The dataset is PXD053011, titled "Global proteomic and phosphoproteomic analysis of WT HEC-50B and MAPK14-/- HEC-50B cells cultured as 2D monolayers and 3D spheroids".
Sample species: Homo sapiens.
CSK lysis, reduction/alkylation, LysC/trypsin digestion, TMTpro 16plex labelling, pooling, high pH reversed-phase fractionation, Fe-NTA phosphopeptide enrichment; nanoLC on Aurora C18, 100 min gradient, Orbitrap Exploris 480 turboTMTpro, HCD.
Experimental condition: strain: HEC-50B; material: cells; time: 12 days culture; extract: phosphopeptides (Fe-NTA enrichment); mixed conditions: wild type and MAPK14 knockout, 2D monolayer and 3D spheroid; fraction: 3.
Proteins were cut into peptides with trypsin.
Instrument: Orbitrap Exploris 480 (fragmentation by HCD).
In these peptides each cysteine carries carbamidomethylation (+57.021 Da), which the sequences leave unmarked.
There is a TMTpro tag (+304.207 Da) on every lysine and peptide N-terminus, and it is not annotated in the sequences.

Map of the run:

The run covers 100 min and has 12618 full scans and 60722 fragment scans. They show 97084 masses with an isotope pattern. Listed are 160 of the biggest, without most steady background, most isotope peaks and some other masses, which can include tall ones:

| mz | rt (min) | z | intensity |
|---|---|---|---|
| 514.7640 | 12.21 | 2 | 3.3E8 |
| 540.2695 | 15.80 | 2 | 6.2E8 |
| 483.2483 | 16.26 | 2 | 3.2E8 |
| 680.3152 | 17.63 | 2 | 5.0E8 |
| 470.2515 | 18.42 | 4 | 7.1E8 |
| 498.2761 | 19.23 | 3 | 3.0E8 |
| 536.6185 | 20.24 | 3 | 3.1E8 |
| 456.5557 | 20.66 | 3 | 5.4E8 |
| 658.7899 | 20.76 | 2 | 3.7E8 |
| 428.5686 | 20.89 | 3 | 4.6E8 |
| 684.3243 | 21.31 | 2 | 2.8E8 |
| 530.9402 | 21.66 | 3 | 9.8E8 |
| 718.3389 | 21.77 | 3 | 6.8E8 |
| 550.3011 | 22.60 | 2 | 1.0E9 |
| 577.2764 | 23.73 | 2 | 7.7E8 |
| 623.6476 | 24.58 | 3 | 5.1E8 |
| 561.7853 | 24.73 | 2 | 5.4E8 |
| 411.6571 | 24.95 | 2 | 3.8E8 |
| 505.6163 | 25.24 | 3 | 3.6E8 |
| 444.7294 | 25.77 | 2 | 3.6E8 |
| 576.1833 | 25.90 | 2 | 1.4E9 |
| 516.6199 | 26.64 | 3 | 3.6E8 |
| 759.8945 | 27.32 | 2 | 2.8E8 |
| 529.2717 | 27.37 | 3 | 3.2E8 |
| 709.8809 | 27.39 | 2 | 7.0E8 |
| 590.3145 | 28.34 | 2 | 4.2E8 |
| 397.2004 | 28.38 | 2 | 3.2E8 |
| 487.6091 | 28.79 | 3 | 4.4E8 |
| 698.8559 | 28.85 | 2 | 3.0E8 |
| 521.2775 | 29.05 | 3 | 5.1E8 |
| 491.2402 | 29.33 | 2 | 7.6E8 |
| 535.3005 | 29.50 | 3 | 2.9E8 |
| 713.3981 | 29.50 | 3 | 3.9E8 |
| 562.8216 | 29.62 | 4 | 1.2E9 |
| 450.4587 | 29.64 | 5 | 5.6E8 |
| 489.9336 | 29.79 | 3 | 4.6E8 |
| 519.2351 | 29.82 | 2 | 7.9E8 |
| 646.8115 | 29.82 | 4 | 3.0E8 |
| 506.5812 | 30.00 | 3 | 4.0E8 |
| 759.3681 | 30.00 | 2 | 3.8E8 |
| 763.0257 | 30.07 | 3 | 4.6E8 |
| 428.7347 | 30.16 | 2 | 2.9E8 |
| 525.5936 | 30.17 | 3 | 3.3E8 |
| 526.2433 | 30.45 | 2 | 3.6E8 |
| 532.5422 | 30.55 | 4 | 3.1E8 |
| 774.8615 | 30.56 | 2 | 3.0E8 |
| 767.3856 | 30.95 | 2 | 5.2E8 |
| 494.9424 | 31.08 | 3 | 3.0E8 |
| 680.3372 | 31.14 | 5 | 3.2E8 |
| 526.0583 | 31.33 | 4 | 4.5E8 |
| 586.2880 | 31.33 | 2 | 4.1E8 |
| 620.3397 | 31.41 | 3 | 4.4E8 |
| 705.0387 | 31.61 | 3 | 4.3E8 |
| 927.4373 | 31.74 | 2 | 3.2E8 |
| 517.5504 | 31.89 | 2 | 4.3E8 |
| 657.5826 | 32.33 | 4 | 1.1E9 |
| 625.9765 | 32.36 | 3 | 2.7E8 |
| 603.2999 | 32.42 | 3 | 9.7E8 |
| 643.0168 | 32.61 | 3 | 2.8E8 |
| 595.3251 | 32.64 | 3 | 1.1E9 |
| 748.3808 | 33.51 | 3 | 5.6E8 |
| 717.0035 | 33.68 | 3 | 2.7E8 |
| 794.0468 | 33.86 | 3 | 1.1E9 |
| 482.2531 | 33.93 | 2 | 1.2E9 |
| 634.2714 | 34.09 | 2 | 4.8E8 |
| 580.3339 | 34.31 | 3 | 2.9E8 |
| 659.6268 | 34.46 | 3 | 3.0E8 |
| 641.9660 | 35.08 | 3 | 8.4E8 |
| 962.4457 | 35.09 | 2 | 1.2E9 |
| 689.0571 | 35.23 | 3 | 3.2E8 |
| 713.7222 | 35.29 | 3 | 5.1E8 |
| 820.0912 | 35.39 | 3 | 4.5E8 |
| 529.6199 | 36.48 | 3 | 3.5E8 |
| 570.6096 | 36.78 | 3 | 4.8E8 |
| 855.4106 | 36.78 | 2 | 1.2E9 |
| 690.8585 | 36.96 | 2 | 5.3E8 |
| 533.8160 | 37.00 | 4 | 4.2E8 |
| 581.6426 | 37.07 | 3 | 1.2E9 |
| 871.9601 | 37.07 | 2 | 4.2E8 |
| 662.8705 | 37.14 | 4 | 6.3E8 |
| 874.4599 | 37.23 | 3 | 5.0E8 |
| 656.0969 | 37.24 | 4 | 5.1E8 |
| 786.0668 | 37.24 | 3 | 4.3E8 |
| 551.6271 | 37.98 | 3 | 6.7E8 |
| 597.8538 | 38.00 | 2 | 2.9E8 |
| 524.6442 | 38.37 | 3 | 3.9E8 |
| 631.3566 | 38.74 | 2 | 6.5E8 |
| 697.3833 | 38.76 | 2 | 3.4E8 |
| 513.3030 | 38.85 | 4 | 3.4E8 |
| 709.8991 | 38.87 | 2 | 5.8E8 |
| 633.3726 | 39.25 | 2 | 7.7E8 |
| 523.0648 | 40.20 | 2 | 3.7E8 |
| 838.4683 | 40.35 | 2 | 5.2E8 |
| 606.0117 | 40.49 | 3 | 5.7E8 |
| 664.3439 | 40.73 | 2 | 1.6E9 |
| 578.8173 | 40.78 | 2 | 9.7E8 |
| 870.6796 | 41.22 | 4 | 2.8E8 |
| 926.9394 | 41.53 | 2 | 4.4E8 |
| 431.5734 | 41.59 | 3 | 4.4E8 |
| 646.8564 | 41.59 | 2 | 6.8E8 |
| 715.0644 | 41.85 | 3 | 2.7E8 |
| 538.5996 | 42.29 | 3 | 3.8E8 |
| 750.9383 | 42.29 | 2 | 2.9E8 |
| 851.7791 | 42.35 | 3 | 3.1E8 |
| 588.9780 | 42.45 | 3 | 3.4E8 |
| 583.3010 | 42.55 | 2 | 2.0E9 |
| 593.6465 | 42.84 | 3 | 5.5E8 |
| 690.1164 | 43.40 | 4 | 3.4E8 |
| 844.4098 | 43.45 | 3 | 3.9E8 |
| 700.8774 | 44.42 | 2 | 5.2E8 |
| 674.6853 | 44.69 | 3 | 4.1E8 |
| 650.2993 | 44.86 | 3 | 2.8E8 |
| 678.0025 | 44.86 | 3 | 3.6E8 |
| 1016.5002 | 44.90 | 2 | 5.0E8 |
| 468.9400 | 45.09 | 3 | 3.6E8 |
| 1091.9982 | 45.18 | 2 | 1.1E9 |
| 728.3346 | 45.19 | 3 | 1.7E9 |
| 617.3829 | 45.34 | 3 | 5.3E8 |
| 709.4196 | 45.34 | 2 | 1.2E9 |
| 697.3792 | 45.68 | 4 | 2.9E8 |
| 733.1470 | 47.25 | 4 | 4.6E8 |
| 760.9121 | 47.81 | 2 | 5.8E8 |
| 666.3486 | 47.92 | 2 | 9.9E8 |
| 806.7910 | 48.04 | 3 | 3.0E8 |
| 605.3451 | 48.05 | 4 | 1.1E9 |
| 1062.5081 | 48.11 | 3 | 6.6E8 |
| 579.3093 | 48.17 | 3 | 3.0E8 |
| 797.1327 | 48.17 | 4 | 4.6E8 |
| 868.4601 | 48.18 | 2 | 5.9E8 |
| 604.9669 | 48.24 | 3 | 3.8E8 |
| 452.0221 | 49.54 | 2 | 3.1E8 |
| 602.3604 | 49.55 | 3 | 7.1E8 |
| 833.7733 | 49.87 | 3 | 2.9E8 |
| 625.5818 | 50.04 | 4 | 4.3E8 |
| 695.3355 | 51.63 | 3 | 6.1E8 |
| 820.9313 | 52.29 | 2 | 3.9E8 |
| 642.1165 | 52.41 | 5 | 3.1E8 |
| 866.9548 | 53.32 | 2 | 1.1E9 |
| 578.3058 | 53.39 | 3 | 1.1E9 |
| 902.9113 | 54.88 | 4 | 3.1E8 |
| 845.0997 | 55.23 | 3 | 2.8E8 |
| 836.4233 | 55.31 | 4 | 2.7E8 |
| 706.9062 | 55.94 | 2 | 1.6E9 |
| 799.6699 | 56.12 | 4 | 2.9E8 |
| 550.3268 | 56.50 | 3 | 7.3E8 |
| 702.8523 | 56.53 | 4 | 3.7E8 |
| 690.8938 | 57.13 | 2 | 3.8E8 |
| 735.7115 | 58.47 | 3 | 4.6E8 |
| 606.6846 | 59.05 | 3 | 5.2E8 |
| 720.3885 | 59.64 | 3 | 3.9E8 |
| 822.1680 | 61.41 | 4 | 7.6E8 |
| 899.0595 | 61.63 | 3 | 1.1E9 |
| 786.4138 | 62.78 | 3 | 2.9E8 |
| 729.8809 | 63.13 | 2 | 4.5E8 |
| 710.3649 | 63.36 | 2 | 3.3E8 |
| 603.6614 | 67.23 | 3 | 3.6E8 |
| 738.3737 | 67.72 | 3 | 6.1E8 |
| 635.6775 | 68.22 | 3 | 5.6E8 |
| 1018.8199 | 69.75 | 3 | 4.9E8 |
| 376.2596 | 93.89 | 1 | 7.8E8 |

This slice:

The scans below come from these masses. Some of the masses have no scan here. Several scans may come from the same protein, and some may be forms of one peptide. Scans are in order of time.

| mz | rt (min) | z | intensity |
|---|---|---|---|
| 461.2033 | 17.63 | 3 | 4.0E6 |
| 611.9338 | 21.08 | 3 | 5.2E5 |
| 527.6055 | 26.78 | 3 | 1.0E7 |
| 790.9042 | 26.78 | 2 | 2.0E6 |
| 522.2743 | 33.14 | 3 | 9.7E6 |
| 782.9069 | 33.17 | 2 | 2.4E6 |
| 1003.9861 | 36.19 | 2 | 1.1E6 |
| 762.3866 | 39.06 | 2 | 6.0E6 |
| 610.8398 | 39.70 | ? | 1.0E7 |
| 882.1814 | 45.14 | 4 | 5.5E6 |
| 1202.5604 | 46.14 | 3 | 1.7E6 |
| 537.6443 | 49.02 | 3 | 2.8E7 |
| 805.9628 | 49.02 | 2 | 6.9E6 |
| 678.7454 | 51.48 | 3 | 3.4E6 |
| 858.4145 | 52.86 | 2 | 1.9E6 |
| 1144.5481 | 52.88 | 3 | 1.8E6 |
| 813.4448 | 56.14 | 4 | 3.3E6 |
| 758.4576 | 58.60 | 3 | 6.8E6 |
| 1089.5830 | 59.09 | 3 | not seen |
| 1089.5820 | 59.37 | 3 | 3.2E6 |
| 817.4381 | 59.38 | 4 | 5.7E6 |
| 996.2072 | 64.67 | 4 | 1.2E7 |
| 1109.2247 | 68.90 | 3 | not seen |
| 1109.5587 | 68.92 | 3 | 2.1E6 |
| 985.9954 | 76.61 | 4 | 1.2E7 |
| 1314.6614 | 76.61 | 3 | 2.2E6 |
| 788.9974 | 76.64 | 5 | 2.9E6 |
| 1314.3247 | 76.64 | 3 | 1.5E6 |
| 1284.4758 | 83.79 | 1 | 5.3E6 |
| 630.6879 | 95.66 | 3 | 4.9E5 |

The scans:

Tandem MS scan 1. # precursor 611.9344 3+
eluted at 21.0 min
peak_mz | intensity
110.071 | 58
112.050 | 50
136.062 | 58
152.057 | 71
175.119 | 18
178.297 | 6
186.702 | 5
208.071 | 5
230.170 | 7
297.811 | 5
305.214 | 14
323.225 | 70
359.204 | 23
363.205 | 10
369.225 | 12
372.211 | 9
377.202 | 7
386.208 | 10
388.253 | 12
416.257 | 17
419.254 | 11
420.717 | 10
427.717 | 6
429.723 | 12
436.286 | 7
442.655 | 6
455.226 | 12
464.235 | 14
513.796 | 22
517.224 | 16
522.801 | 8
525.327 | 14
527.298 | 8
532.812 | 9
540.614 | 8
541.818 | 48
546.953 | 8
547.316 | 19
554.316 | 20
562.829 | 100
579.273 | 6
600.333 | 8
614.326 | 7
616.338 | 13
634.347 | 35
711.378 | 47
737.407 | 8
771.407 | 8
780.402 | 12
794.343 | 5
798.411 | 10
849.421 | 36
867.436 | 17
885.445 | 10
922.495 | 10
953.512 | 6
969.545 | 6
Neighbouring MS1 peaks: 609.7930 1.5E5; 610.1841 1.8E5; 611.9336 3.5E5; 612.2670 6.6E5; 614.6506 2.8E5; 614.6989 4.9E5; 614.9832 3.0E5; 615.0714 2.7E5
Peptide: NQSHS(ph)SPSVS(ph)PSR
Confidence in the match: likely, 70%
Other possibilities: NQSHSS(ph)PSVS(ph)PSR (long shot, 15%)
The peaks do not settle the modification site.
Protein: E3 ubiquitin-protein ligase RBBP6 (RBBP6, Q7Z6E9)
Labelled peaks, assuming the first: 175.119 y1 | 359.204 y3 | 419.254 b1 | 547.316 b2 | 634.347 b3 | 771.407 b4 | 386.208 b4++ | 527.298 y5-H3PO4 | 614.326 y6-H3PO4 | 711.378 y7-H3PO4 | 798.411 y8-H3PO4 | 616.338 b3-H2O | 377.202 b4-H2O++ | 420.717 b5-H3PO4++ | 464.235 b6-H3PO4++ | 579.273 parent-H3PO4+++ | 110.071 Imm-H | 305.214 cleaved tag

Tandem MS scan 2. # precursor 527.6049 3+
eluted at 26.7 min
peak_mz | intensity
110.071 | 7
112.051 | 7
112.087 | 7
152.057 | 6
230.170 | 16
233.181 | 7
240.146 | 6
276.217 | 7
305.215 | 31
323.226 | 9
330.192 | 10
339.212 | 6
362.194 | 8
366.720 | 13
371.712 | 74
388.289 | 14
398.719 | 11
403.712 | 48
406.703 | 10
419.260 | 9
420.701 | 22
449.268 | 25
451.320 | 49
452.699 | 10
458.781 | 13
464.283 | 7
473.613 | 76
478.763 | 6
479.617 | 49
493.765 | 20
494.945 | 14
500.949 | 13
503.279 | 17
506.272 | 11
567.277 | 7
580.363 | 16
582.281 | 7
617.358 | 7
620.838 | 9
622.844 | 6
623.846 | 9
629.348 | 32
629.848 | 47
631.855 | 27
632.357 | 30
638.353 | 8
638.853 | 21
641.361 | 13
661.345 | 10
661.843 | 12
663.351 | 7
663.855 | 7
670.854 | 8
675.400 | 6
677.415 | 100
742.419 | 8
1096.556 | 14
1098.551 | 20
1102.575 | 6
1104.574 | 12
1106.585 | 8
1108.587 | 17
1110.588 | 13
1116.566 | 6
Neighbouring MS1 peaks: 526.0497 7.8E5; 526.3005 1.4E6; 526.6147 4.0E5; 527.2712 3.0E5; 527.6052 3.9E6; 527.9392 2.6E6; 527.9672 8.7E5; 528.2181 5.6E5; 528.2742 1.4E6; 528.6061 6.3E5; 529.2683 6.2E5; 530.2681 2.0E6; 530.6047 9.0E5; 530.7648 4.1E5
Peptide: M(ox)DRT(ph)PEK
Confidence in the match: near certain, 99%
Other possibilities: n/a
Protein: E3 ubiquitin-protein ligase RBBP6 (RBBP6, Q7Z6E9) (or a close relative)
Labelled peaks: 451.320 y1 | 580.363 y2 | 677.415 y3 | 339.212 y3++ | 567.277 b2 | 362.194 b3++ | 452.699 b4++ | 458.781 y5-H3PO4++ | 503.279 b2-CH4SO | 403.712 b4-H3PO4++ | 494.945 parent-H3PO4+++ | 506.272 parent-CH4SO+++ | 112.087 Imm-R-NH3 | 305.215 cleaved tag

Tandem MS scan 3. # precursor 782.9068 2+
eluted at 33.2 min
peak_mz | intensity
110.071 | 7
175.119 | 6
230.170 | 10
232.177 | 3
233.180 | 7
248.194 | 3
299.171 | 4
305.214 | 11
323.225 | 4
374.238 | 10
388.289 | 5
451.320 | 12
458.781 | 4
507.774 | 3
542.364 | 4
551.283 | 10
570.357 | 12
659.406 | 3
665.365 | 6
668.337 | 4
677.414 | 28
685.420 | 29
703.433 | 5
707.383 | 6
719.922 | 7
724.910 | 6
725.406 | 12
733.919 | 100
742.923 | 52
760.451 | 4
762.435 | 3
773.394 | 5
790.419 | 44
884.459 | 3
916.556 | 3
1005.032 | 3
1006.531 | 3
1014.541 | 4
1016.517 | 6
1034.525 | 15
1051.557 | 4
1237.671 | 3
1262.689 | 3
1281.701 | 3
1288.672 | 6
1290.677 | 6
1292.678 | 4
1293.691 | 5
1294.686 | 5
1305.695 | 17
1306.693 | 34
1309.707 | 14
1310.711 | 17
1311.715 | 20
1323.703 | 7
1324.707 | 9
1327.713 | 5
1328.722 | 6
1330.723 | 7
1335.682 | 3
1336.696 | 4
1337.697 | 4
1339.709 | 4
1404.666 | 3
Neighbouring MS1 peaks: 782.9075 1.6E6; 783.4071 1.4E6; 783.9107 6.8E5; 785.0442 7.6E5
Relative to scan 2, the neutral mass is about 15.99 Da lighter. The peaks in common include that scan's y1 and y3. Shifted by that mass: that scan's b2 to 551.283.
Peptide: MDRT(ph)PEK
Confidence in the match: very likely, 90%
Other possibilities: n/a
Protein: E3 ubiquitin-protein ligase RBBP6 (RBBP6, Q7Z6E9) (or a close relative)
Labelled peaks: 451.320 y1 | 677.414 y3 | 1014.541 y5 | 507.774 y5++ | 551.283 b2 | 707.383 b3 | 659.406 y3-H2O | 760.451 y4-H3PO4 | 916.556 y5-H3PO4 | 458.781 y5-H3PO4++ | 790.419 b4-H3PO4 | 1016.517 b6-H3PO4 | 733.919 parent-H3PO4++ | 305.214 cleaved tag

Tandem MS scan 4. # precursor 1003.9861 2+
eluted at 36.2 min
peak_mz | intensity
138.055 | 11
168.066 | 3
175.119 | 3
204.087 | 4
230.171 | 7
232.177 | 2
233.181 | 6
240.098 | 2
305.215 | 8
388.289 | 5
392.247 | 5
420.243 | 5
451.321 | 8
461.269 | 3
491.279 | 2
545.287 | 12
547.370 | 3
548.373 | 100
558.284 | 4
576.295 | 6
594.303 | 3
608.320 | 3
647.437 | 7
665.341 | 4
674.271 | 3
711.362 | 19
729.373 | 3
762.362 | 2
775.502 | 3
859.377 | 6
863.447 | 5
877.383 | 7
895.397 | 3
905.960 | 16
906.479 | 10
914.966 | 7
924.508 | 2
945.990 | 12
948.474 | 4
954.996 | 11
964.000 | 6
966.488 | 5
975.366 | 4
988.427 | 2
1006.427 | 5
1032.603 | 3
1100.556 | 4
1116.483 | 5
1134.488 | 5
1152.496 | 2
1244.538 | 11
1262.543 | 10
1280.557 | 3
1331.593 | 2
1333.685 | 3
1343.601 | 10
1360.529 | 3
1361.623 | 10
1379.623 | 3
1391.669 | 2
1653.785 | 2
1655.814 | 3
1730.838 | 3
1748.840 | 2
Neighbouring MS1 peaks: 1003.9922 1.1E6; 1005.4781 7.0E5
Peptide: SS(ph)DGEDEQQVPK
Confidence in the match: very likely, 95%
Other possibilities: n/a
Protein: Nuclear factor interleukin-3-regulated protein (NFIL3, Q16649)
Labelled peaks: 451.321 y1 | 548.373 y2 | 647.437 y3 | 775.502 y4 | 1032.603 y6 | 1333.685 y9 | 392.247 b1 | 674.271 b3 | 975.366 b6 | 1360.529 b9 | 461.269 b2-H3PO4 | 576.295 b3-H3PO4 | 762.362 b5-H3PO4 | 877.383 b6-H3PO4 | 1006.427 b7-H3PO4 | 1134.488 b8-H3PO4 | 1262.543 b9-H3PO4 | 1361.623 b10-H3PO4 | 954.996 parent-H3PO4++ | 305.215 cleaved tag

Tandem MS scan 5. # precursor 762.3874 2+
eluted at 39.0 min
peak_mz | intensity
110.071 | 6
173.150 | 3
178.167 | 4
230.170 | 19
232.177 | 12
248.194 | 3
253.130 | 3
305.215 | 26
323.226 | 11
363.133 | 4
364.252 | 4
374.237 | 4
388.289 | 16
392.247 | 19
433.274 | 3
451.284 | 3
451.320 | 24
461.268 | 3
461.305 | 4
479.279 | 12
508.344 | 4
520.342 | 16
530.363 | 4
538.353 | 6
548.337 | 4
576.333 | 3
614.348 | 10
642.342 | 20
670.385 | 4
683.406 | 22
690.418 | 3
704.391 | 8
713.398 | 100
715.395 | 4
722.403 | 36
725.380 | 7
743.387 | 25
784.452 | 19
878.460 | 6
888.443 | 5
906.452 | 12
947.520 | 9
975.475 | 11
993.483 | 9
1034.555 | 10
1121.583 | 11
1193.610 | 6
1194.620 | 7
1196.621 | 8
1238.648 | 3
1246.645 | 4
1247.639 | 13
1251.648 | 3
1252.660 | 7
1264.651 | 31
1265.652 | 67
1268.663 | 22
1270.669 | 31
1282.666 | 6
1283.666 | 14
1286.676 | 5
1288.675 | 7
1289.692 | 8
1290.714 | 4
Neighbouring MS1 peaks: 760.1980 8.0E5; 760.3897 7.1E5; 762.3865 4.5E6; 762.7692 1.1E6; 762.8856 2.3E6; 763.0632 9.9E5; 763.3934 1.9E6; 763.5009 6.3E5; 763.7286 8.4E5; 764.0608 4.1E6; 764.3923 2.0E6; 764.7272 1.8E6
Peptide: SSYTYS(ph)K
Confidence in the match: near certain, 99%
Other possibilities: n/a
Protein: E3 ubiquitin-protein ligase RBBP6 (RBBP6, Q7Z6E9)
Labelled peaks: 451.320 y1 | 392.247 b1 | 479.279 b2 | 642.342 b3 | 743.387 b4 | 906.452 b5 | 520.342 y2-H3PO4 | 683.406 y3-H3PO4 | 784.452 y4-H3PO4 | 947.520 y5-H3PO4 | 1034.555 y6-H3PO4 | 461.268 b2-H2O | 725.380 b4-H2O | 888.443 b5-H2O | 975.475 b6-H3PO4 | 364.252 a1 | 451.284 a2 | 614.348 a3 | 715.395 a4 | 878.460 a5 | 713.398 parent-H3PO4++ | 305.215 cleaved tag

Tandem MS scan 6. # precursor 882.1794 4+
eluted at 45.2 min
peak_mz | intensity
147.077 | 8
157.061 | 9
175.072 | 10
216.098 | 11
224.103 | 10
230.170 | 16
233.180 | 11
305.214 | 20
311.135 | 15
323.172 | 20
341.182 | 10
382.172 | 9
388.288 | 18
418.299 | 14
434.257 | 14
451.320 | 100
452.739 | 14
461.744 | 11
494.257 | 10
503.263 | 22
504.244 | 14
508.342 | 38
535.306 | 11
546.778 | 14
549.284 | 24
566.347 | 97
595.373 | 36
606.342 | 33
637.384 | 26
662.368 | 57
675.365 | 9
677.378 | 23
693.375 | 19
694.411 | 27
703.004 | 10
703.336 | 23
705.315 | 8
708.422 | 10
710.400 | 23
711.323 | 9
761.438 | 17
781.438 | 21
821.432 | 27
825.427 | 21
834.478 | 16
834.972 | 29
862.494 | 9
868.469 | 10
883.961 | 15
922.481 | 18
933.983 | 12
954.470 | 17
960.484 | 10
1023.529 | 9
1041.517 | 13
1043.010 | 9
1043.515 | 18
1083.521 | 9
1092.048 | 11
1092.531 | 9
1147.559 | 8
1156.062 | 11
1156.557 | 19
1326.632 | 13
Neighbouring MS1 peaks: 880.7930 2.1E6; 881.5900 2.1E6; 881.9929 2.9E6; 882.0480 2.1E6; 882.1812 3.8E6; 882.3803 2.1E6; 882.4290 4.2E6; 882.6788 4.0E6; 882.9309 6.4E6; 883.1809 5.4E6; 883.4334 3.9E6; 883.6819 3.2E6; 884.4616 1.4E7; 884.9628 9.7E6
Peptide: EDLPAENGETKTEESPAS(ph)DEAGEK
Confidence in the match: toss-up, 50%
Other possibilities: EDLPAENGETKTEES(ph)PASDEAGEK (long shot, 35%)
The peaks do not settle the modification site.
Protein: Non-histone chromosomal protein HMG-14 (HMGN1, P05114)
Labelled peaks, assuming the first: 451.320 y1 | 637.384 y3 | 708.422 y4 | 1083.521 y14++ | 434.257 b1 | 549.284 b2 | 662.368 b3 | 546.778 y8-H3PO4++ | 703.336 y11-H3PO4++ | 305.214 cleaved tag

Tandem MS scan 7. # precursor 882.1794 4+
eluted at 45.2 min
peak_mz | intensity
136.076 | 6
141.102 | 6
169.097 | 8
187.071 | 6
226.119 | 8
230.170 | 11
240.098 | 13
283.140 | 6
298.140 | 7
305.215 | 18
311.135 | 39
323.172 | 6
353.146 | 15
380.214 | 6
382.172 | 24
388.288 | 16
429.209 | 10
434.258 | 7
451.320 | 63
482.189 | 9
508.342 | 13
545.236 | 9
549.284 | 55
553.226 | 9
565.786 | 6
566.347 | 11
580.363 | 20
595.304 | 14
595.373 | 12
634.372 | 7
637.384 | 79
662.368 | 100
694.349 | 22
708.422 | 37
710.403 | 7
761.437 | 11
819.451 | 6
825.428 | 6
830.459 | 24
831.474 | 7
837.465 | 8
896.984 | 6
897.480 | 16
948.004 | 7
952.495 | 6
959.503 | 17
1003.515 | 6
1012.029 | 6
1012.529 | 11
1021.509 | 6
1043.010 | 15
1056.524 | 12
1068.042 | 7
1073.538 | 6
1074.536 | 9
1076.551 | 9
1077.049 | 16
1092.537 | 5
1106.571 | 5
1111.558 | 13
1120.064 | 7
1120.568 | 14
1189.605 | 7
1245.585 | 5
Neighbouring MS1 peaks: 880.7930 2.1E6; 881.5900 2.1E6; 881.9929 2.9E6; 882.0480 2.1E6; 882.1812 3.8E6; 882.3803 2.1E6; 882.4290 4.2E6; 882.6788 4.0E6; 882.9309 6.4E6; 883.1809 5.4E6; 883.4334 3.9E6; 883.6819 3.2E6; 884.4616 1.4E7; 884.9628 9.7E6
Peptide: EDLPAENGETKTEESPAS(ph)DEAGEK
Confidence in the match: near certain, 99%
Other possibilities: n/a
Protein: Non-histone chromosomal protein HMG-14 (HMGN1, P05114)
Labelled peaks: 451.320 y1 | 580.363 y2 | 637.384 y3 | 708.422 y4 | 837.465 y5 | 952.495 y6 | 434.258 b1 | 549.284 b2 | 662.368 b3 | 830.459 b5 | 959.503 b6 | 1073.538 b7 | 896.984 b11++ | 1012.029 b13++ | 1076.551 b14++ | 1120.064 b15++ | 819.451 y5-H2O | 1021.509 y7-H3PO4 | 1189.605 y9-H3PO4 | 595.304 y9-H3PO4++ | 1056.524 b7-NH3 | 1003.515 b13-NH3++ | 1068.042 b14-NH3++ | 1111.558 b15-NH3++ | 634.372 a3 | 141.102 int PA-CO | 169.097 int PA | 187.071 int GE | 298.140 int PAE | 305.215 cleaved tag | 1012.529 b13++ isotope | 1077.049 b14++ isotope | 1120.568 b15++ isotope

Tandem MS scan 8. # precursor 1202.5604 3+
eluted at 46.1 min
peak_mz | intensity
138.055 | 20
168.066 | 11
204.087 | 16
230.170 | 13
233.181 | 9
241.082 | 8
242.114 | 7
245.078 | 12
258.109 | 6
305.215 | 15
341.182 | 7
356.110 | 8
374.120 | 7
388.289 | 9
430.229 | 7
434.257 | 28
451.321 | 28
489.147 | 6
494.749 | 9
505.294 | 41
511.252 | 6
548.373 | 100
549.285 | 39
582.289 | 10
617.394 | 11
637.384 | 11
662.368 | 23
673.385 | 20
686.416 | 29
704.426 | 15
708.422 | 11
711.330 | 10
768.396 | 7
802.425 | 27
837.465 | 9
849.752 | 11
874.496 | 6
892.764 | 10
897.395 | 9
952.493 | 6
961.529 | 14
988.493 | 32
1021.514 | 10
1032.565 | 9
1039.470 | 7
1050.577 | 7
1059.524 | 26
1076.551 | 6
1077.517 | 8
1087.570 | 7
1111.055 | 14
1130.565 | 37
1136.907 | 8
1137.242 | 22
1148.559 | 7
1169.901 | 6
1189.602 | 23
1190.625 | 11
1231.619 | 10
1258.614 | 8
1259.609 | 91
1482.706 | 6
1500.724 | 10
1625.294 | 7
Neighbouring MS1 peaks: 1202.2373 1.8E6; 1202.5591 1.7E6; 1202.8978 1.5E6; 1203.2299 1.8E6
Relative to scan 7, the neutral mass is about 79.97 Da heavier. Recurring here: scan 7's b2, b3, b14++, y1, y3, y4, y5 and y6.
Peptide: EDLPAENGETKTEES(ph)PAS(ph)DEAGEK
Confidence in the match: very likely, 95%
Other possibilities: n/a
Protein: Non-histone chromosomal protein HMG-14 (HMGN1, P05114)
Labelled peaks: 451.321 y1 | 637.384 y3 | 708.422 y4 | 837.465 y5 | 952.493 y6 | 434.257 b1 | 549.285 b2 | 662.368 b3 | 1130.565 b8 | 1259.609 b9 | 1076.551 b14++ | 1021.514 y7-H3PO4 | 1189.602 y9-H3PO4 | 1111.055 b15-H3PO4++ | 1231.619 a9 | 1169.901 parent-H3PO4+++ | 258.109 int EAG | 305.215 cleaved tag

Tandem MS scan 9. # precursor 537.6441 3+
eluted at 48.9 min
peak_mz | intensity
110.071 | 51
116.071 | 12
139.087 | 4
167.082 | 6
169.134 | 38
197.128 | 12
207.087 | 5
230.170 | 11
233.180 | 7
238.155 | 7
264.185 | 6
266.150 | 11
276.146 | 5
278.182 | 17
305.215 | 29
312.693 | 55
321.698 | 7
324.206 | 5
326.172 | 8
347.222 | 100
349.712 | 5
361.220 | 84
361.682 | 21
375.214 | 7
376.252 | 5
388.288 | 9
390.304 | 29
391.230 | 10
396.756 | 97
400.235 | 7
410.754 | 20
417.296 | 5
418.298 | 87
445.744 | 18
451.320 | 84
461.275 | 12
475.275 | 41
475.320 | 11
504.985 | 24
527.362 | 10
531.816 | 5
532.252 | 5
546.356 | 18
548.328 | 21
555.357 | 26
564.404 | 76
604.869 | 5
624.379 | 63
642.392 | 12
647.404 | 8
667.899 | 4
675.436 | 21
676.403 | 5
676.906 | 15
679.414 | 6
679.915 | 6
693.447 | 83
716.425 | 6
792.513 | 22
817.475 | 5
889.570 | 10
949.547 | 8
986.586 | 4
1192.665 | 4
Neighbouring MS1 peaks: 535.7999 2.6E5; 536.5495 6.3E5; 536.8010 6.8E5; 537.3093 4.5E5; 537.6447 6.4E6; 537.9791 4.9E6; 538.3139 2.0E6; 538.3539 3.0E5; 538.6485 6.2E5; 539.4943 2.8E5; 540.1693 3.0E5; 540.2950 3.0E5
Peptide: IHS(ph)PVELK
Confidence in the match: near certain, 99%
Other possibilities: n/a
Protein: Nuclear factor interleukin-3-regulated protein (NFIL3, Q16649)
Labelled peaks: 451.320 y1 | 564.404 y2 | 693.447 y3 | 792.513 y4 | 889.570 y5 | 418.298 b1 | 555.357 b2 | 278.182 b2++ | 361.682 b3++ | 675.436 y3-H2O | 548.328 y7-H3PO4++ | 624.379 b3-H3PO4 | 312.693 b3-H3PO4++ | 361.220 b4-H3PO4++ | 410.754 b5-H3PO4++ | 949.547 b6-H3PO4 | 475.275 b6-H3PO4++ | 531.816 b7-H3PO4++ | 390.304 a1 | 527.362 a2 | 504.985 parent-H3PO4+++ | 169.134 int PV-CO | 197.128 int PV | 326.172 int PVE | 110.071 Imm-H | 305.215 cleaved tag

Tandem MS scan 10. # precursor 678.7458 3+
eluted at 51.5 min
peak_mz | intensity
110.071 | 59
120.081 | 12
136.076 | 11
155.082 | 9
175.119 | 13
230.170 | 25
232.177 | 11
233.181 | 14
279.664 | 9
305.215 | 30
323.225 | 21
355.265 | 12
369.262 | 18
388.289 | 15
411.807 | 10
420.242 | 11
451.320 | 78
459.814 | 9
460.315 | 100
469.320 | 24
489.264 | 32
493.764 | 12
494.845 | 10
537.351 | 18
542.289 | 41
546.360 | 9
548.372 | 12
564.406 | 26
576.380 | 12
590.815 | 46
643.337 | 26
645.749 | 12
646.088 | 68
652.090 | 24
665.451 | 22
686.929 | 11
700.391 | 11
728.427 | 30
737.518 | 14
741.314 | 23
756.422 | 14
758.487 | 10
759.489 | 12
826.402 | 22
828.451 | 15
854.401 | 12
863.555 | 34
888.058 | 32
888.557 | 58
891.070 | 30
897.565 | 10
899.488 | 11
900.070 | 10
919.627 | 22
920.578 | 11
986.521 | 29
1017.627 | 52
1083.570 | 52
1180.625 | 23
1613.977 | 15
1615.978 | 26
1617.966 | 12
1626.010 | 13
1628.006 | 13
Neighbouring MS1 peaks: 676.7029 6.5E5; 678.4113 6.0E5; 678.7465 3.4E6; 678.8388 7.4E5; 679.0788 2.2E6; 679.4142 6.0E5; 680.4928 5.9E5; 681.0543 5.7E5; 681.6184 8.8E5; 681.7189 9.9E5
Peptide: KLS(ph)PGPTTLK
Confidence in the match: near certain, 99%
Other possibilities: n/a
Protein: Ataxin-7-like protein 2 (ATXN7L2, Q5T6C5)
Labelled peaks: 451.320 y1 | 564.406 y2 | 665.451 y3 | 863.555 y5 | 920.578 y6 | 1017.627 y7 | 737.518 b1 | 369.262 b1++ | 919.627 b3-H3PO4 | 460.315 b3-H3PO4++ | 537.351 b5-H3PO4++ | 686.929 b8-H3PO4++ | 646.088 parent-H3PO4+++ | 305.215 cleaved tag

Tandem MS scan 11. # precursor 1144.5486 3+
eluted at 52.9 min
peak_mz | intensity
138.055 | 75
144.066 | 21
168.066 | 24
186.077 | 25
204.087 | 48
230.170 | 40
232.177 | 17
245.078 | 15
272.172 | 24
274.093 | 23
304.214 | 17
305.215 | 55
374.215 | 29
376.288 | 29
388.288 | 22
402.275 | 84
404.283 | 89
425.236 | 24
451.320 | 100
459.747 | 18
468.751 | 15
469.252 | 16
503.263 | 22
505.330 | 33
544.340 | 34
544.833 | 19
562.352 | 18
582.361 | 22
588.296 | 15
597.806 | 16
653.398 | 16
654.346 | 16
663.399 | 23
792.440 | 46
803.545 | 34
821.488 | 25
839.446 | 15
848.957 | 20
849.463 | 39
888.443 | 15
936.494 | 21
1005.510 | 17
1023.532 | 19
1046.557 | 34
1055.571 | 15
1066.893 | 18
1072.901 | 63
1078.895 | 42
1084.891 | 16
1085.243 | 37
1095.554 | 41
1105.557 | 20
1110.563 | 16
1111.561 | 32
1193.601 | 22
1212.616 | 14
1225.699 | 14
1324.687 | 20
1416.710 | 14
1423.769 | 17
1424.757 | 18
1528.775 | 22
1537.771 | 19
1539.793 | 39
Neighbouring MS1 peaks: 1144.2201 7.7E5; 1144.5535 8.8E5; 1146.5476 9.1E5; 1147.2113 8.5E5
Peptide: VTGTEGSSSTLVDYTSTSS(ph)TGGS(ph)PVRK picked at isotope +2
Confidence in the match: long shot, 15%
Other possibilities: VTGTEGSSSTLVDYTSTS(ph)STGGS(ph)PVRK picked at isotope +2 (long shot, 10%); VTGTEGSSSTLVDYTS(ph)TSSTGGS(ph)PVRK picked at isotope +2 (long shot, 10%); VTGTEGSSSTLVDY(ph)TSTSSTGGS(ph)PVRK picked at isotope +2 (long shot, 10%)
The peaks do not settle the modification site.
Protein: E3 ubiquitin-protein ligase RBBP6 (RBBP6, Q7Z6E9), if the peptide is right
Labelled peaks, assuming the first: 451.320 y1 | 304.214 y2++ | 803.545 y4 | 402.275 y4++ | 404.283 b1 | 505.330 b2 | 562.352 b3 | 663.399 b4 | 792.440 b5 | 849.463 b6 | 936.494 b7 | 1023.532 b8 | 1110.563 b9 | 1324.687 b11 | 1423.769 b12 | 1111.561 y18-H3PO4++ | 544.340 b3-H2O | 1005.510 b8-H2O | 1193.601 b10-H2O | 376.288 a1 | 305.215 cleaved tag

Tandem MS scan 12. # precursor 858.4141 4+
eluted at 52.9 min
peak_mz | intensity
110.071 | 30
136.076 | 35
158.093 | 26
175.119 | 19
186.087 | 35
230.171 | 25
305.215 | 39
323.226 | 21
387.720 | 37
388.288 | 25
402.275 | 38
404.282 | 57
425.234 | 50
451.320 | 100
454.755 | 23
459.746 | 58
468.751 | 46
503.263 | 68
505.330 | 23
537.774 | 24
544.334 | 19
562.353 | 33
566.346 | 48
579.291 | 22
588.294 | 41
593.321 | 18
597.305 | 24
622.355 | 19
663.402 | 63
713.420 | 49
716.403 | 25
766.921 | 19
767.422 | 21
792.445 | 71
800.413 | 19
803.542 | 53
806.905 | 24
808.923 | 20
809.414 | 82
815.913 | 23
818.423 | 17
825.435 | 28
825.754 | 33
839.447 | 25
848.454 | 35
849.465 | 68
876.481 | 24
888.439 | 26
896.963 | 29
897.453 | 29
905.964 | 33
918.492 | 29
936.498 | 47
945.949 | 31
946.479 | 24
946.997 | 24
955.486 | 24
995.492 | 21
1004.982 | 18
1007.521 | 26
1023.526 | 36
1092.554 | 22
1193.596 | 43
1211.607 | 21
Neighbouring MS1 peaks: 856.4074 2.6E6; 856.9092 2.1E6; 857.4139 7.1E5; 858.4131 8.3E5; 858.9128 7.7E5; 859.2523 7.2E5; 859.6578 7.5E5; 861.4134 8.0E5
Peptide: VTGTEGSSSTLVDYTS(ph)TSSTGGS(ph)PVRK picked at isotope +1
Confidence in the match: long shot, 20%
Other possibilities: VTGTEGSSSTLVDYTSTS(ph)STGGS(ph)PVRK picked at isotope +1 (long shot, 20%); VTGTEGSSSTLVDYTSTSS(ph)TGGS(ph)PVRK picked at isotope +1 (long shot, 20%); VTGTEGSSSTLVDYTST(ph)SSTGGS(ph)PVRK picked at isotope +1 (long shot, 10%)
The peaks do not settle the modification site.
Protein: E3 ubiquitin-protein ligase RBBP6 (RBBP6, Q7Z6E9), if the peptide is right
Labelled peaks, assuming the first: 451.320 y1 | 803.542 y4 | 402.275 y4++ | 593.321 y8++ | 404.282 b1 | 505.330 b2 | 562.353 b3 | 663.402 b4 | 792.445 b5 | 849.465 b6 | 936.498 b7 | 1023.526 b8 | 1211.607 b10 | 815.913 y13-H3PO4++ | 918.492 b7-H2O | 1092.554 b9-H2O | 1193.596 b10-H2O | 136.076 Imm-Y | 305.215 cleaved tag

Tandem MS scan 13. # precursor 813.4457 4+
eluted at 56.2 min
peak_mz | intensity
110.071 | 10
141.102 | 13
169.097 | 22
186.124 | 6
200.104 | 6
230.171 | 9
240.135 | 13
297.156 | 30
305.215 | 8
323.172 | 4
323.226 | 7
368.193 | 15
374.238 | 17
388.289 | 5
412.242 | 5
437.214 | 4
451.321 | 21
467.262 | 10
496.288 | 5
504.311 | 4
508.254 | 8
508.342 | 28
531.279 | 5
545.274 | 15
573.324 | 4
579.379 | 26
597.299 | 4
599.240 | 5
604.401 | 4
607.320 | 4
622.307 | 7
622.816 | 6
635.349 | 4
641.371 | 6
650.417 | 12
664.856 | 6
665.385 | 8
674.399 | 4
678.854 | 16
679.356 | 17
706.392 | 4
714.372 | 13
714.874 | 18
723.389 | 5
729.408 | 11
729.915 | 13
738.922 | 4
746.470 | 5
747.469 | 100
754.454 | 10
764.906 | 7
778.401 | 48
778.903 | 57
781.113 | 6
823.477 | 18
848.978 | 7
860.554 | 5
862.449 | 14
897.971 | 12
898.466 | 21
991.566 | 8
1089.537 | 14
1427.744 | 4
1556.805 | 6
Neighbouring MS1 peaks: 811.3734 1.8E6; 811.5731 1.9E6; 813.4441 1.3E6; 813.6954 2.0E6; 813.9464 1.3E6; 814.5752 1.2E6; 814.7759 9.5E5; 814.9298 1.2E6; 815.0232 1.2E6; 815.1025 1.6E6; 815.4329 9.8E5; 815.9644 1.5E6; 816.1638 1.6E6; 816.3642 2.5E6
Peptide: AQHLS(ph)PAPGLAQPAAPAQASAAIPAAGK
Confidence in the match: near certain, 99%
Other possibilities: n/a
Protein: Specifically androgen-regulated gene protein (SARG, Q9BW04)
Labelled peaks: 451.321 y1 | 508.342 y2 | 579.379 y3 | 650.417 y4 | 747.469 y5 | 374.238 y5++ | 860.554 y6 | 504.311 b2 | 641.371 b3 | 754.454 b4 | 1089.537 b7 | 545.274 b7++ | 622.307 b9++ | 678.854 b10++ | 1427.744 b11 | 714.372 b11++ | 778.401 b12++ | 862.449 b14++ | 897.971 b15++ | 823.477 b5-H3PO4 | 412.242 b5-H3PO4++ | 991.566 b7-H3PO4 | 496.288 b7-H3PO4++ | 573.324 b9-H3PO4++ | 665.385 b11-H3PO4++ | 729.408 b12-H3PO4++ | 848.978 b15-H3PO4++ | 141.102 int PA-CO | 169.097 int PA | 200.104 int AQ | 240.135 int PAA | 297.156 int AQP | 323.172 int PAPG | 368.193 int AQPA | 467.262 int PGLAQ | 110.071 Imm-H | 305.215 cleaved tag | 679.356 b10++ isotope | 714.874 b11++ isotope | 729.915 b12-H3PO4++ isotope | 778.903 b12++ isotope | 898.466 b15++ isotope

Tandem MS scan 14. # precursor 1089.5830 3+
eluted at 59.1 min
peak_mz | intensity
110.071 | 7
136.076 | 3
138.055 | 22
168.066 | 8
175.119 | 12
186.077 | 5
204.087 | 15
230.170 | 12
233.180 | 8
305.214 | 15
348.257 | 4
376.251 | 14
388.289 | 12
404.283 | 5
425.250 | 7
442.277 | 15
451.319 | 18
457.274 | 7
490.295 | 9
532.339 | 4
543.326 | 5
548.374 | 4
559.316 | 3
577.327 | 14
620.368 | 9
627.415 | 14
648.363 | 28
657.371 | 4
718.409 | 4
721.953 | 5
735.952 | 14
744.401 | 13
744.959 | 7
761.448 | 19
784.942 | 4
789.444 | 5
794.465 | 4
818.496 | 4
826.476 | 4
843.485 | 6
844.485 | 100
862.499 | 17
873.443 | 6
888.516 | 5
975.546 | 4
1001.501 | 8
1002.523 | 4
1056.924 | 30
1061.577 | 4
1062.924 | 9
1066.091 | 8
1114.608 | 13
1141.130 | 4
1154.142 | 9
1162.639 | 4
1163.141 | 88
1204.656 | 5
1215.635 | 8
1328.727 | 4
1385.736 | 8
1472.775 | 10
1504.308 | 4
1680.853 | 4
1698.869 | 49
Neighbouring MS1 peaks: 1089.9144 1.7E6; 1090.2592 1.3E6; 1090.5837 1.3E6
Peptide: ANSALT(ph)PPKPESGLTLQESNTPGLR
Confidence in the match: near certain, 99%
Other possibilities: n/a
Protein: Specifically androgen-regulated gene protein (SARG, Q9BW04)
Labelled peaks: 175.119 y1 | 442.277 y4 | 543.326 y5 | 657.371 y6 | 744.401 y7 | 873.443 y8 | 1001.501 y9 | 1215.635 y11 | 1328.727 y12 | 1385.736 y13 | 1472.775 y14 | 1698.869 y16 | 1066.091 y17++ | 1114.608 y18++ | 1163.141 y19++ | 376.251 b1 | 490.295 b2 | 577.327 b3 | 648.363 b4 | 761.448 b5 | 784.942 b9++ | 425.250 y4-NH3 | 1680.853 y16-H2O | 1154.142 y19-H2O++ | 1204.656 y20-H3PO4++ | 559.316 b3-H2O | 844.485 b6-H3PO4 | 735.952 b9-H3PO4++ | 348.257 a1 | 620.368 a4 | 1056.924 parent-H3PO4+++ | 627.415 int PPK | 843.485 int PKPES | 305.214 cleaved tag

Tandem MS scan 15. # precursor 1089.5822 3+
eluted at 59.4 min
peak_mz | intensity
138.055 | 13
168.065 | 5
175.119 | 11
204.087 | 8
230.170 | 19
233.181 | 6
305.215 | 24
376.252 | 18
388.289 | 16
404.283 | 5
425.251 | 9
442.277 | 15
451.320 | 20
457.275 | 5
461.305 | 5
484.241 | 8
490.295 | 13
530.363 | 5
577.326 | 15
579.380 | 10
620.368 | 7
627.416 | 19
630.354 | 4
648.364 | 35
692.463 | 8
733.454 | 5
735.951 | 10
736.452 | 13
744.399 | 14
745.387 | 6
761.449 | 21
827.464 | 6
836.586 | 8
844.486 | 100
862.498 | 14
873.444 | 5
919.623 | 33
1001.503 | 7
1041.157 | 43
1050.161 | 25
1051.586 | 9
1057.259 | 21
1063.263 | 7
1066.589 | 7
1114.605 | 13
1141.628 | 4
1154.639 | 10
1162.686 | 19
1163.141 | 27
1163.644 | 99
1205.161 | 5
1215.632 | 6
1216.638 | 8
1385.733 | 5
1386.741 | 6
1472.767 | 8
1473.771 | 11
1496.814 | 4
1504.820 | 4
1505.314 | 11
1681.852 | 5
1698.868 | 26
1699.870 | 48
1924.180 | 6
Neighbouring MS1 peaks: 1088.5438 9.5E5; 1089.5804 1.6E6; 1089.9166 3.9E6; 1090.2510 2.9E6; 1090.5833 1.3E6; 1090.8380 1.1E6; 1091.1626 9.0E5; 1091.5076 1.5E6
Same precursor as scan 14 and at about the same time. Recurring here: that scan's y7, y8, y9, y11, y13, y14, y16 and y19++.
Peptide: ANSALT(ph)PPKPESGLTLQESNTPGLR
Confidence in the match: near certain, 99%
Other possibilities: n/a
Protein: Specifically androgen-regulated gene protein (SARG, Q9BW04)
Labelled peaks: 175.119 y1 | 442.277 y4 | 744.399 y7 | 873.444 y8 | 1001.503 y9 | 1215.632 y11 | 1385.733 y13 | 1472.767 y14 | 1698.868 y16 | 1163.141 y19++ | 376.252 b1 | 490.295 b2 | 577.326 b3 | 648.364 b4 | 761.449 b5 | 425.251 y4-NH3 | 1681.852 y16-NH3 | 630.354 b4-H2O | 844.486 b6-H3PO4 | 735.951 b9-H3PO4++ | 620.368 a4 | 733.454 a5 | 484.241 int PESGL | 627.416 int PPK | 305.215 cleaved tag | 736.452 b9-H3PO4++ isotope | 1216.638 y11 isotope | 1386.741 y13 isotope | 1473.771 y14 isotope | 1699.870 y16 isotope

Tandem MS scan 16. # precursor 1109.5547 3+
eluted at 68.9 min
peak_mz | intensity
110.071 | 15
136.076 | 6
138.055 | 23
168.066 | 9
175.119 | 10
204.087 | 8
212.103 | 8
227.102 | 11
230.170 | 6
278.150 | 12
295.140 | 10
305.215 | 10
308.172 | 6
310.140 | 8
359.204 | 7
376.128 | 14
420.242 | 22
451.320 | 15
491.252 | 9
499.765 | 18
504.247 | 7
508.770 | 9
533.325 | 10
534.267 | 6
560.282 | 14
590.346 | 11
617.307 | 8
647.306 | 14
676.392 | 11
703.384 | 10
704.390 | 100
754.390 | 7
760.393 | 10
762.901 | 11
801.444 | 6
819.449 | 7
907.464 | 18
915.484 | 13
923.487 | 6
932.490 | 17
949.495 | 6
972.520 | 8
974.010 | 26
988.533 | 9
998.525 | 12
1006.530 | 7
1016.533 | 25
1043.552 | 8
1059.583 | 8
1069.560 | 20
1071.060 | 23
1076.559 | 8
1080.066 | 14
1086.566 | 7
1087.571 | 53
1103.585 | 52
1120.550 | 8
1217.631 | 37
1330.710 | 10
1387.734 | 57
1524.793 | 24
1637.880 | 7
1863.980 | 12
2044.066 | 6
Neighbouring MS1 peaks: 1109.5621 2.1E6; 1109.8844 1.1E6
Peptide: DLGNPNTAPPT(ph)PELHGINPVFLSSNPSR picked at isotope +1
Confidence in the match: near certain, 99%
Other possibilities: n/a
Protein: Polyhomeotic-like protein 1 (PHC1, P78364)
Labelled peaks: 175.119 y1 | 359.204 y3 | 560.282 y5 | 647.306 y6 | 760.393 y7 | 907.464 y8 | 1006.530 y9 | 1103.585 y10 | 1217.631 y11 | 1330.710 y12 | 1387.734 y13 | 1524.793 y14 | 762.901 y14++ | 1637.880 y15 | 819.449 y15++ | 1863.980 y17 | 932.490 y17++ | 420.242 b1 | 533.325 b2 | 590.346 b3 | 704.390 b4 | 801.444 b5 | 915.484 b6 | 1016.533 b7 | 1087.571 b8 | 1086.566 y10-NH3 | 754.390 y14-NH3++ | 923.487 y17-H2O++ | 974.010 y18-H3PO4++ | 2044.066 y19-H3PO4 | 1071.060 y20-H3PO4++ | 998.525 b7-H2O | 1069.560 b8-H2O | 949.495 b16-H3PO4++ | 676.392 a4 | 988.533 a7 | 1059.583 a8 | 1076.559 parent-H3PO4+++ | 212.103 int NP | 227.102 int PE | 308.172 int LHG | 376.128 int PPT(ph) | 534.267 int PELHG | 110.071 Imm-H | 305.215 cleaved tag

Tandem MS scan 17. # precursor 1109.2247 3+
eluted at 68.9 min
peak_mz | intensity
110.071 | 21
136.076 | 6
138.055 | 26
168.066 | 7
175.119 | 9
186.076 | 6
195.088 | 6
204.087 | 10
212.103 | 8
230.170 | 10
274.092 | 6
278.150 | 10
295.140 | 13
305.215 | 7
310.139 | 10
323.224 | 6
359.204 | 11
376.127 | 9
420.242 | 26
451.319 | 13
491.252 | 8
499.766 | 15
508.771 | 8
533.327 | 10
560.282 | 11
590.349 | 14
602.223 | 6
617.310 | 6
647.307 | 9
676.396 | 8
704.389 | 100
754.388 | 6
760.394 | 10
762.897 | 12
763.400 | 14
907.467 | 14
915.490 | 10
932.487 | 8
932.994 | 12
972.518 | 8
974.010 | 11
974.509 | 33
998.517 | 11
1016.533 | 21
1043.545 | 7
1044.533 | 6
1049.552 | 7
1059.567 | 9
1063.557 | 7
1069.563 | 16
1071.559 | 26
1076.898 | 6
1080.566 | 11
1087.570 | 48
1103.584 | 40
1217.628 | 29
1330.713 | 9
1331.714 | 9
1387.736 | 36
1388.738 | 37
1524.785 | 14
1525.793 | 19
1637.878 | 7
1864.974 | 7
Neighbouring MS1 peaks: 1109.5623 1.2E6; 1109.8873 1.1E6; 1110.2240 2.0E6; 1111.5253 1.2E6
Peptide: DLGNPNTAPPT(ph)PELHGINPVFLSSNPSR
Confidence in the match: near certain, 99%
Other possibilities: n/a
Protein: Polyhomeotic-like protein 1 (PHC1, P78364)
Labelled peaks: 175.119 y1 | 359.204 y3 | 560.282 y5 | 647.307 y6 | 760.394 y7 | 907.467 y8 | 1103.584 y10 | 1217.628 y11 | 1330.713 y12 | 1387.736 y13 | 1524.785 y14 | 762.897 y14++ | 1637.878 y15 | 932.487 y17++ | 420.242 b1 | 533.327 b2 | 590.349 b3 | 704.389 b4 | 915.490 b6 | 1016.533 b7 | 1087.570 b8 | 754.388 y14-NH3++ | 974.010 y18-H3PO4++ | 998.517 b7-H2O | 1069.563 b8-H2O | 676.396 a4 | 195.088 int HG | 212.103 int NP | 376.127 int PPT(ph) | 602.223 int PPT(ph)PE | 110.071 Imm-H | 305.215 cleaved tag | 763.400 y14++ isotope | 932.994 y17++ isotope | 1331.714 y12 isotope | 1388.738 y13 isotope | 1525.793 y14 isotope

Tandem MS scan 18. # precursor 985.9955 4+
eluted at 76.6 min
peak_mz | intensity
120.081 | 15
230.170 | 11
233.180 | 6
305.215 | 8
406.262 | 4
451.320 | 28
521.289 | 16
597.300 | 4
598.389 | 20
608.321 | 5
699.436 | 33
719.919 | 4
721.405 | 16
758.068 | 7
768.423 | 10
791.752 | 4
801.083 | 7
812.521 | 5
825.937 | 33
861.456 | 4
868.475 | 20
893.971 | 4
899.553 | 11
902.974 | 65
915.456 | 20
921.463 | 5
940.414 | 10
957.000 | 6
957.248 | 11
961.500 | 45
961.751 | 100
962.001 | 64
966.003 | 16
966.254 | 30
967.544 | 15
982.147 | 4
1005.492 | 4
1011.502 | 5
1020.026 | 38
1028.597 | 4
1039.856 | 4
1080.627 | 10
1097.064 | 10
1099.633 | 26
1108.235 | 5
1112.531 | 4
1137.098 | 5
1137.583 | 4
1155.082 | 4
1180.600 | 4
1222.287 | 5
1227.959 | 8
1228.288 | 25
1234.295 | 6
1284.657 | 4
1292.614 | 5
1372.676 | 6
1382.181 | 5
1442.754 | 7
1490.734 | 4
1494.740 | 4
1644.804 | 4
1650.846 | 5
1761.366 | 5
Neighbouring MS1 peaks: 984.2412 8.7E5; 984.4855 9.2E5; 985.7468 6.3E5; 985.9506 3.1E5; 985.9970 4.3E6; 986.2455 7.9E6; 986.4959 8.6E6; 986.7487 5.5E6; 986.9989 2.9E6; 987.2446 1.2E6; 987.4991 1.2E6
Peptide: TDSLFVLPSRDDAT(ph)PVRDEPMDAESITFK
Confidence in the match: near certain, 99%
Other possibilities: n/a
Protein: E3 ubiquitin-protein ligase RBBP6 (RBBP6, Q7Z6E9)
Labelled peaks: 451.320 y1 | 598.389 y2 | 699.436 y3 | 812.521 y4 | 899.553 y5 | 1028.597 y6 | 1099.633 y7 | 1442.754 y10 | 1020.026 y15++ | 406.262 b1 | 521.289 b2 | 608.321 b3 | 721.405 b4 | 868.475 b5 | 967.544 b6 | 1080.627 b7 | 768.423 b11++ | 825.937 b12++ | 861.456 b13++ | 1097.064 y17-H3PO4++ | 1382.181 y22-H3PO4++ | 902.974 b14-H3PO4++ | 1372.676 b22-H3PO4++ | 961.500 parent-H3PO4++++ | 597.300 int PVRDE | 120.081 Imm-F | 305.215 cleaved tag | 961.751 parent-H3PO4++++ isotope | 962.001 parent-H3PO4++++ 2nd isotope

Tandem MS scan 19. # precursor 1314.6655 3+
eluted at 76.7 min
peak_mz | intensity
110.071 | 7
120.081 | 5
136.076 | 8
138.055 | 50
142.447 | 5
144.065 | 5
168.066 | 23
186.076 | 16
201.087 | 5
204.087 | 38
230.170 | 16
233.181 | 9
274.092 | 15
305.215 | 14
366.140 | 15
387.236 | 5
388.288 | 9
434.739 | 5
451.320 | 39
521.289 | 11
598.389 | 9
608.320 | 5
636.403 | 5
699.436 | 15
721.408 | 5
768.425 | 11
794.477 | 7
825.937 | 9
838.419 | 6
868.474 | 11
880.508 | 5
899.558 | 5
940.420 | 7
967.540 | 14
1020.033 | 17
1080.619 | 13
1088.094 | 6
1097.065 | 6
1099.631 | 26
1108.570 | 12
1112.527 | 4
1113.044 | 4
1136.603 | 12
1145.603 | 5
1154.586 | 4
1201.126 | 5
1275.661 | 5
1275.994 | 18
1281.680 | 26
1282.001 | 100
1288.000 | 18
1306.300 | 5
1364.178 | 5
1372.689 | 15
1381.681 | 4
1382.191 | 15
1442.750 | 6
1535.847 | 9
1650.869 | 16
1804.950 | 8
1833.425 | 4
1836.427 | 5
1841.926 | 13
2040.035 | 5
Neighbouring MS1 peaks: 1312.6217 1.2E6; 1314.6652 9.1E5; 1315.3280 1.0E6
Peptide: TDSLFVLPSRDDAT(ph)PVRDEPMDAESITFK picked at isotope +1
Confidence in the match: near certain, 99%
Other possibilities: n/a
Protein: E3 ubiquitin-protein ligase RBBP6 (RBBP6, Q7Z6E9)
Labelled peaks: 451.320 y1 | 598.389 y2 | 699.436 y3 | 899.558 y5 | 1099.631 y7 | 1442.750 y10 | 1020.033 y15++ | 521.289 b2 | 608.320 b3 | 721.408 b4 | 868.474 b5 | 967.540 b6 | 1080.619 b7 | 1535.847 b11 | 768.425 b11++ | 1650.869 b12 | 825.937 b12++ | 1097.065 y17-H3PO4++ | 1154.586 y18-H3PO4++ | 1382.191 y22-H3PO4++ | 1804.950 b14-H3PO4 | 1136.603 b18-H3PO4++ | 1201.126 b19-H3PO4++ | 1372.689 b22-H3PO4++ | 1281.680 parent-H3PO4+++ | 120.081 Imm-F | 305.215 cleaved tag

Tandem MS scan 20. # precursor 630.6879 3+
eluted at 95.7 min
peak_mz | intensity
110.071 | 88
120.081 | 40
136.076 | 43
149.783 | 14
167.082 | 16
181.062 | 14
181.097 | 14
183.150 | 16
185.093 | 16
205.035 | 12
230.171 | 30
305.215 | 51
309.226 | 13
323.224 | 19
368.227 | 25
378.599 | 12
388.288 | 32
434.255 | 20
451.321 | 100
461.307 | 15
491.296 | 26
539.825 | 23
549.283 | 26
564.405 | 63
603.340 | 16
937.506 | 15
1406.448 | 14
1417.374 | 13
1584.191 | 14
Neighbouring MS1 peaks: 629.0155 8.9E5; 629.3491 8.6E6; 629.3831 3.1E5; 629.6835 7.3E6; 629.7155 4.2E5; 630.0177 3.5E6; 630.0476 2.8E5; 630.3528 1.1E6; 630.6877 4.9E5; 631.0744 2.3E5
Peptide: no confident match

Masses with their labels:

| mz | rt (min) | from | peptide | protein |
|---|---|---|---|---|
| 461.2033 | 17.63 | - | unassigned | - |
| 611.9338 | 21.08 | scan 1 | NQSHS(ph)SPSVS(ph)PSR (site uncertain) | RBBP6 |
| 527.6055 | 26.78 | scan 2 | M(ox)DRT(ph)PEK | RBBP6 (or a close relative) |
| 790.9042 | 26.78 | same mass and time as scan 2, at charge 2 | M(ox)DRT(ph)PEK | RBBP6 (or a close relative) |
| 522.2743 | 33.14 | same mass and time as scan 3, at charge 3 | MDRT(ph)PEK | RBBP6 (or a close relative) |
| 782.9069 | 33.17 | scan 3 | MDRT(ph)PEK | RBBP6 (or a close relative) |
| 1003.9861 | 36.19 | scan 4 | SS(ph)DGEDEQQVPK | NFIL3 |
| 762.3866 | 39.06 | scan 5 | SSYTYS(ph)K | RBBP6 |
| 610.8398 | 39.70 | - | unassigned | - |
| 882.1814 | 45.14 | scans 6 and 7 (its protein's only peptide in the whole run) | EDLPAENGETKTEESPAS(ph)DEAGEK | HMGN1 (rests on one peptide) |
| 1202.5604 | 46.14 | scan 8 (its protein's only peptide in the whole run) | EDLPAENGETKTEES(ph)PAS(ph)DEAGEK | HMGN1 (rests on one peptide) |
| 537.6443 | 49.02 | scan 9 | IHS(ph)PVELK | NFIL3 |
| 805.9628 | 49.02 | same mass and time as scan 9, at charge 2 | IHS(ph)PVELK | NFIL3 |
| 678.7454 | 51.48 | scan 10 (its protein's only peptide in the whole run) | KLS(ph)PGPTTLK | ATXN7L2 (rests on one peptide) |
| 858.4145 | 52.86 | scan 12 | VTGTEGSSSTLVDYTS(ph)TSSTGGS(ph)PVRK picked at isotope +1 (only a guess) | RBBP6, if the peptide is right |
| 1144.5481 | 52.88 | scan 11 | VTGTEGSSSTLVDYTSTSS(ph)TGGS(ph)PVRK picked at isotope +2 (only a guess) | RBBP6, if the peptide is right |
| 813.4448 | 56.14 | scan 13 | AQHLS(ph)PAPGLAQPAAPAQASAAIPAAGK | SARG |
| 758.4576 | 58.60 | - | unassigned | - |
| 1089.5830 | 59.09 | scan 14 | ANSALT(ph)PPKPESGLTLQESNTPGLR | SARG |
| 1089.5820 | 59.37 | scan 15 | ANSALT(ph)PPKPESGLTLQESNTPGLR | SARG |
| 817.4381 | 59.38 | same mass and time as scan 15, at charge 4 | ANSALT(ph)PPKPESGLTLQESNTPGLR | SARG |
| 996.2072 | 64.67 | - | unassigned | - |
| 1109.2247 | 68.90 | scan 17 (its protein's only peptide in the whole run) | DLGNPNTAPPT(ph)PELHGINPVFLSSNPSR | PHC1 (rests on one peptide) |
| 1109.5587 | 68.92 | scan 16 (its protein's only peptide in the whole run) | DLGNPNTAPPT(ph)PELHGINPVFLSSNPSR picked at isotope +1 | PHC1 (rests on one peptide) |
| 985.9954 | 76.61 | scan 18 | TDSLFVLPSRDDAT(ph)PVRDEPMDAESITFK | RBBP6 |
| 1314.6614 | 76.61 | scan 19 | TDSLFVLPSRDDAT(ph)PVRDEPMDAESITFK picked at isotope +1 | RBBP6 |
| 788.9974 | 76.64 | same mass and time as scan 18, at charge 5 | TDSLFVLPSRDDAT(ph)PVRDEPMDAESITFK | RBBP6 |
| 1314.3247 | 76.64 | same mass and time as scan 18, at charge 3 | TDSLFVLPSRDDAT(ph)PVRDEPMDAESITFK | RBBP6 |
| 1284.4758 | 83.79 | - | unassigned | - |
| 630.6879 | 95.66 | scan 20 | unassigned | - |

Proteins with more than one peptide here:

- Scans 1, 2, 3, 5, 18 and 19: 4 peptides of E3 ubiquitin-protein ligase RBBP6 (RBBP6, Q7Z6E9). These scans cover residues 698-704, 971-999, 1191-1197 and 1690-1702 of its 1792 residues. 1 of the peptides could also come from a close relative. Scans 11 and 12 may belong here too.
- Scans 4 and 9: 2 peptides of Nuclear factor interleukin-3-regulated protein (NFIL3, Q16649). These scans cover residues 285-296 and 299-306 of its 462 residues.
- Scans 13, 14 and 15: 2 peptides of Specifically androgen-regulated gene protein (SARG, Q9BW04). These scans cover residues 381-408 and 451-475 of its 601 residues.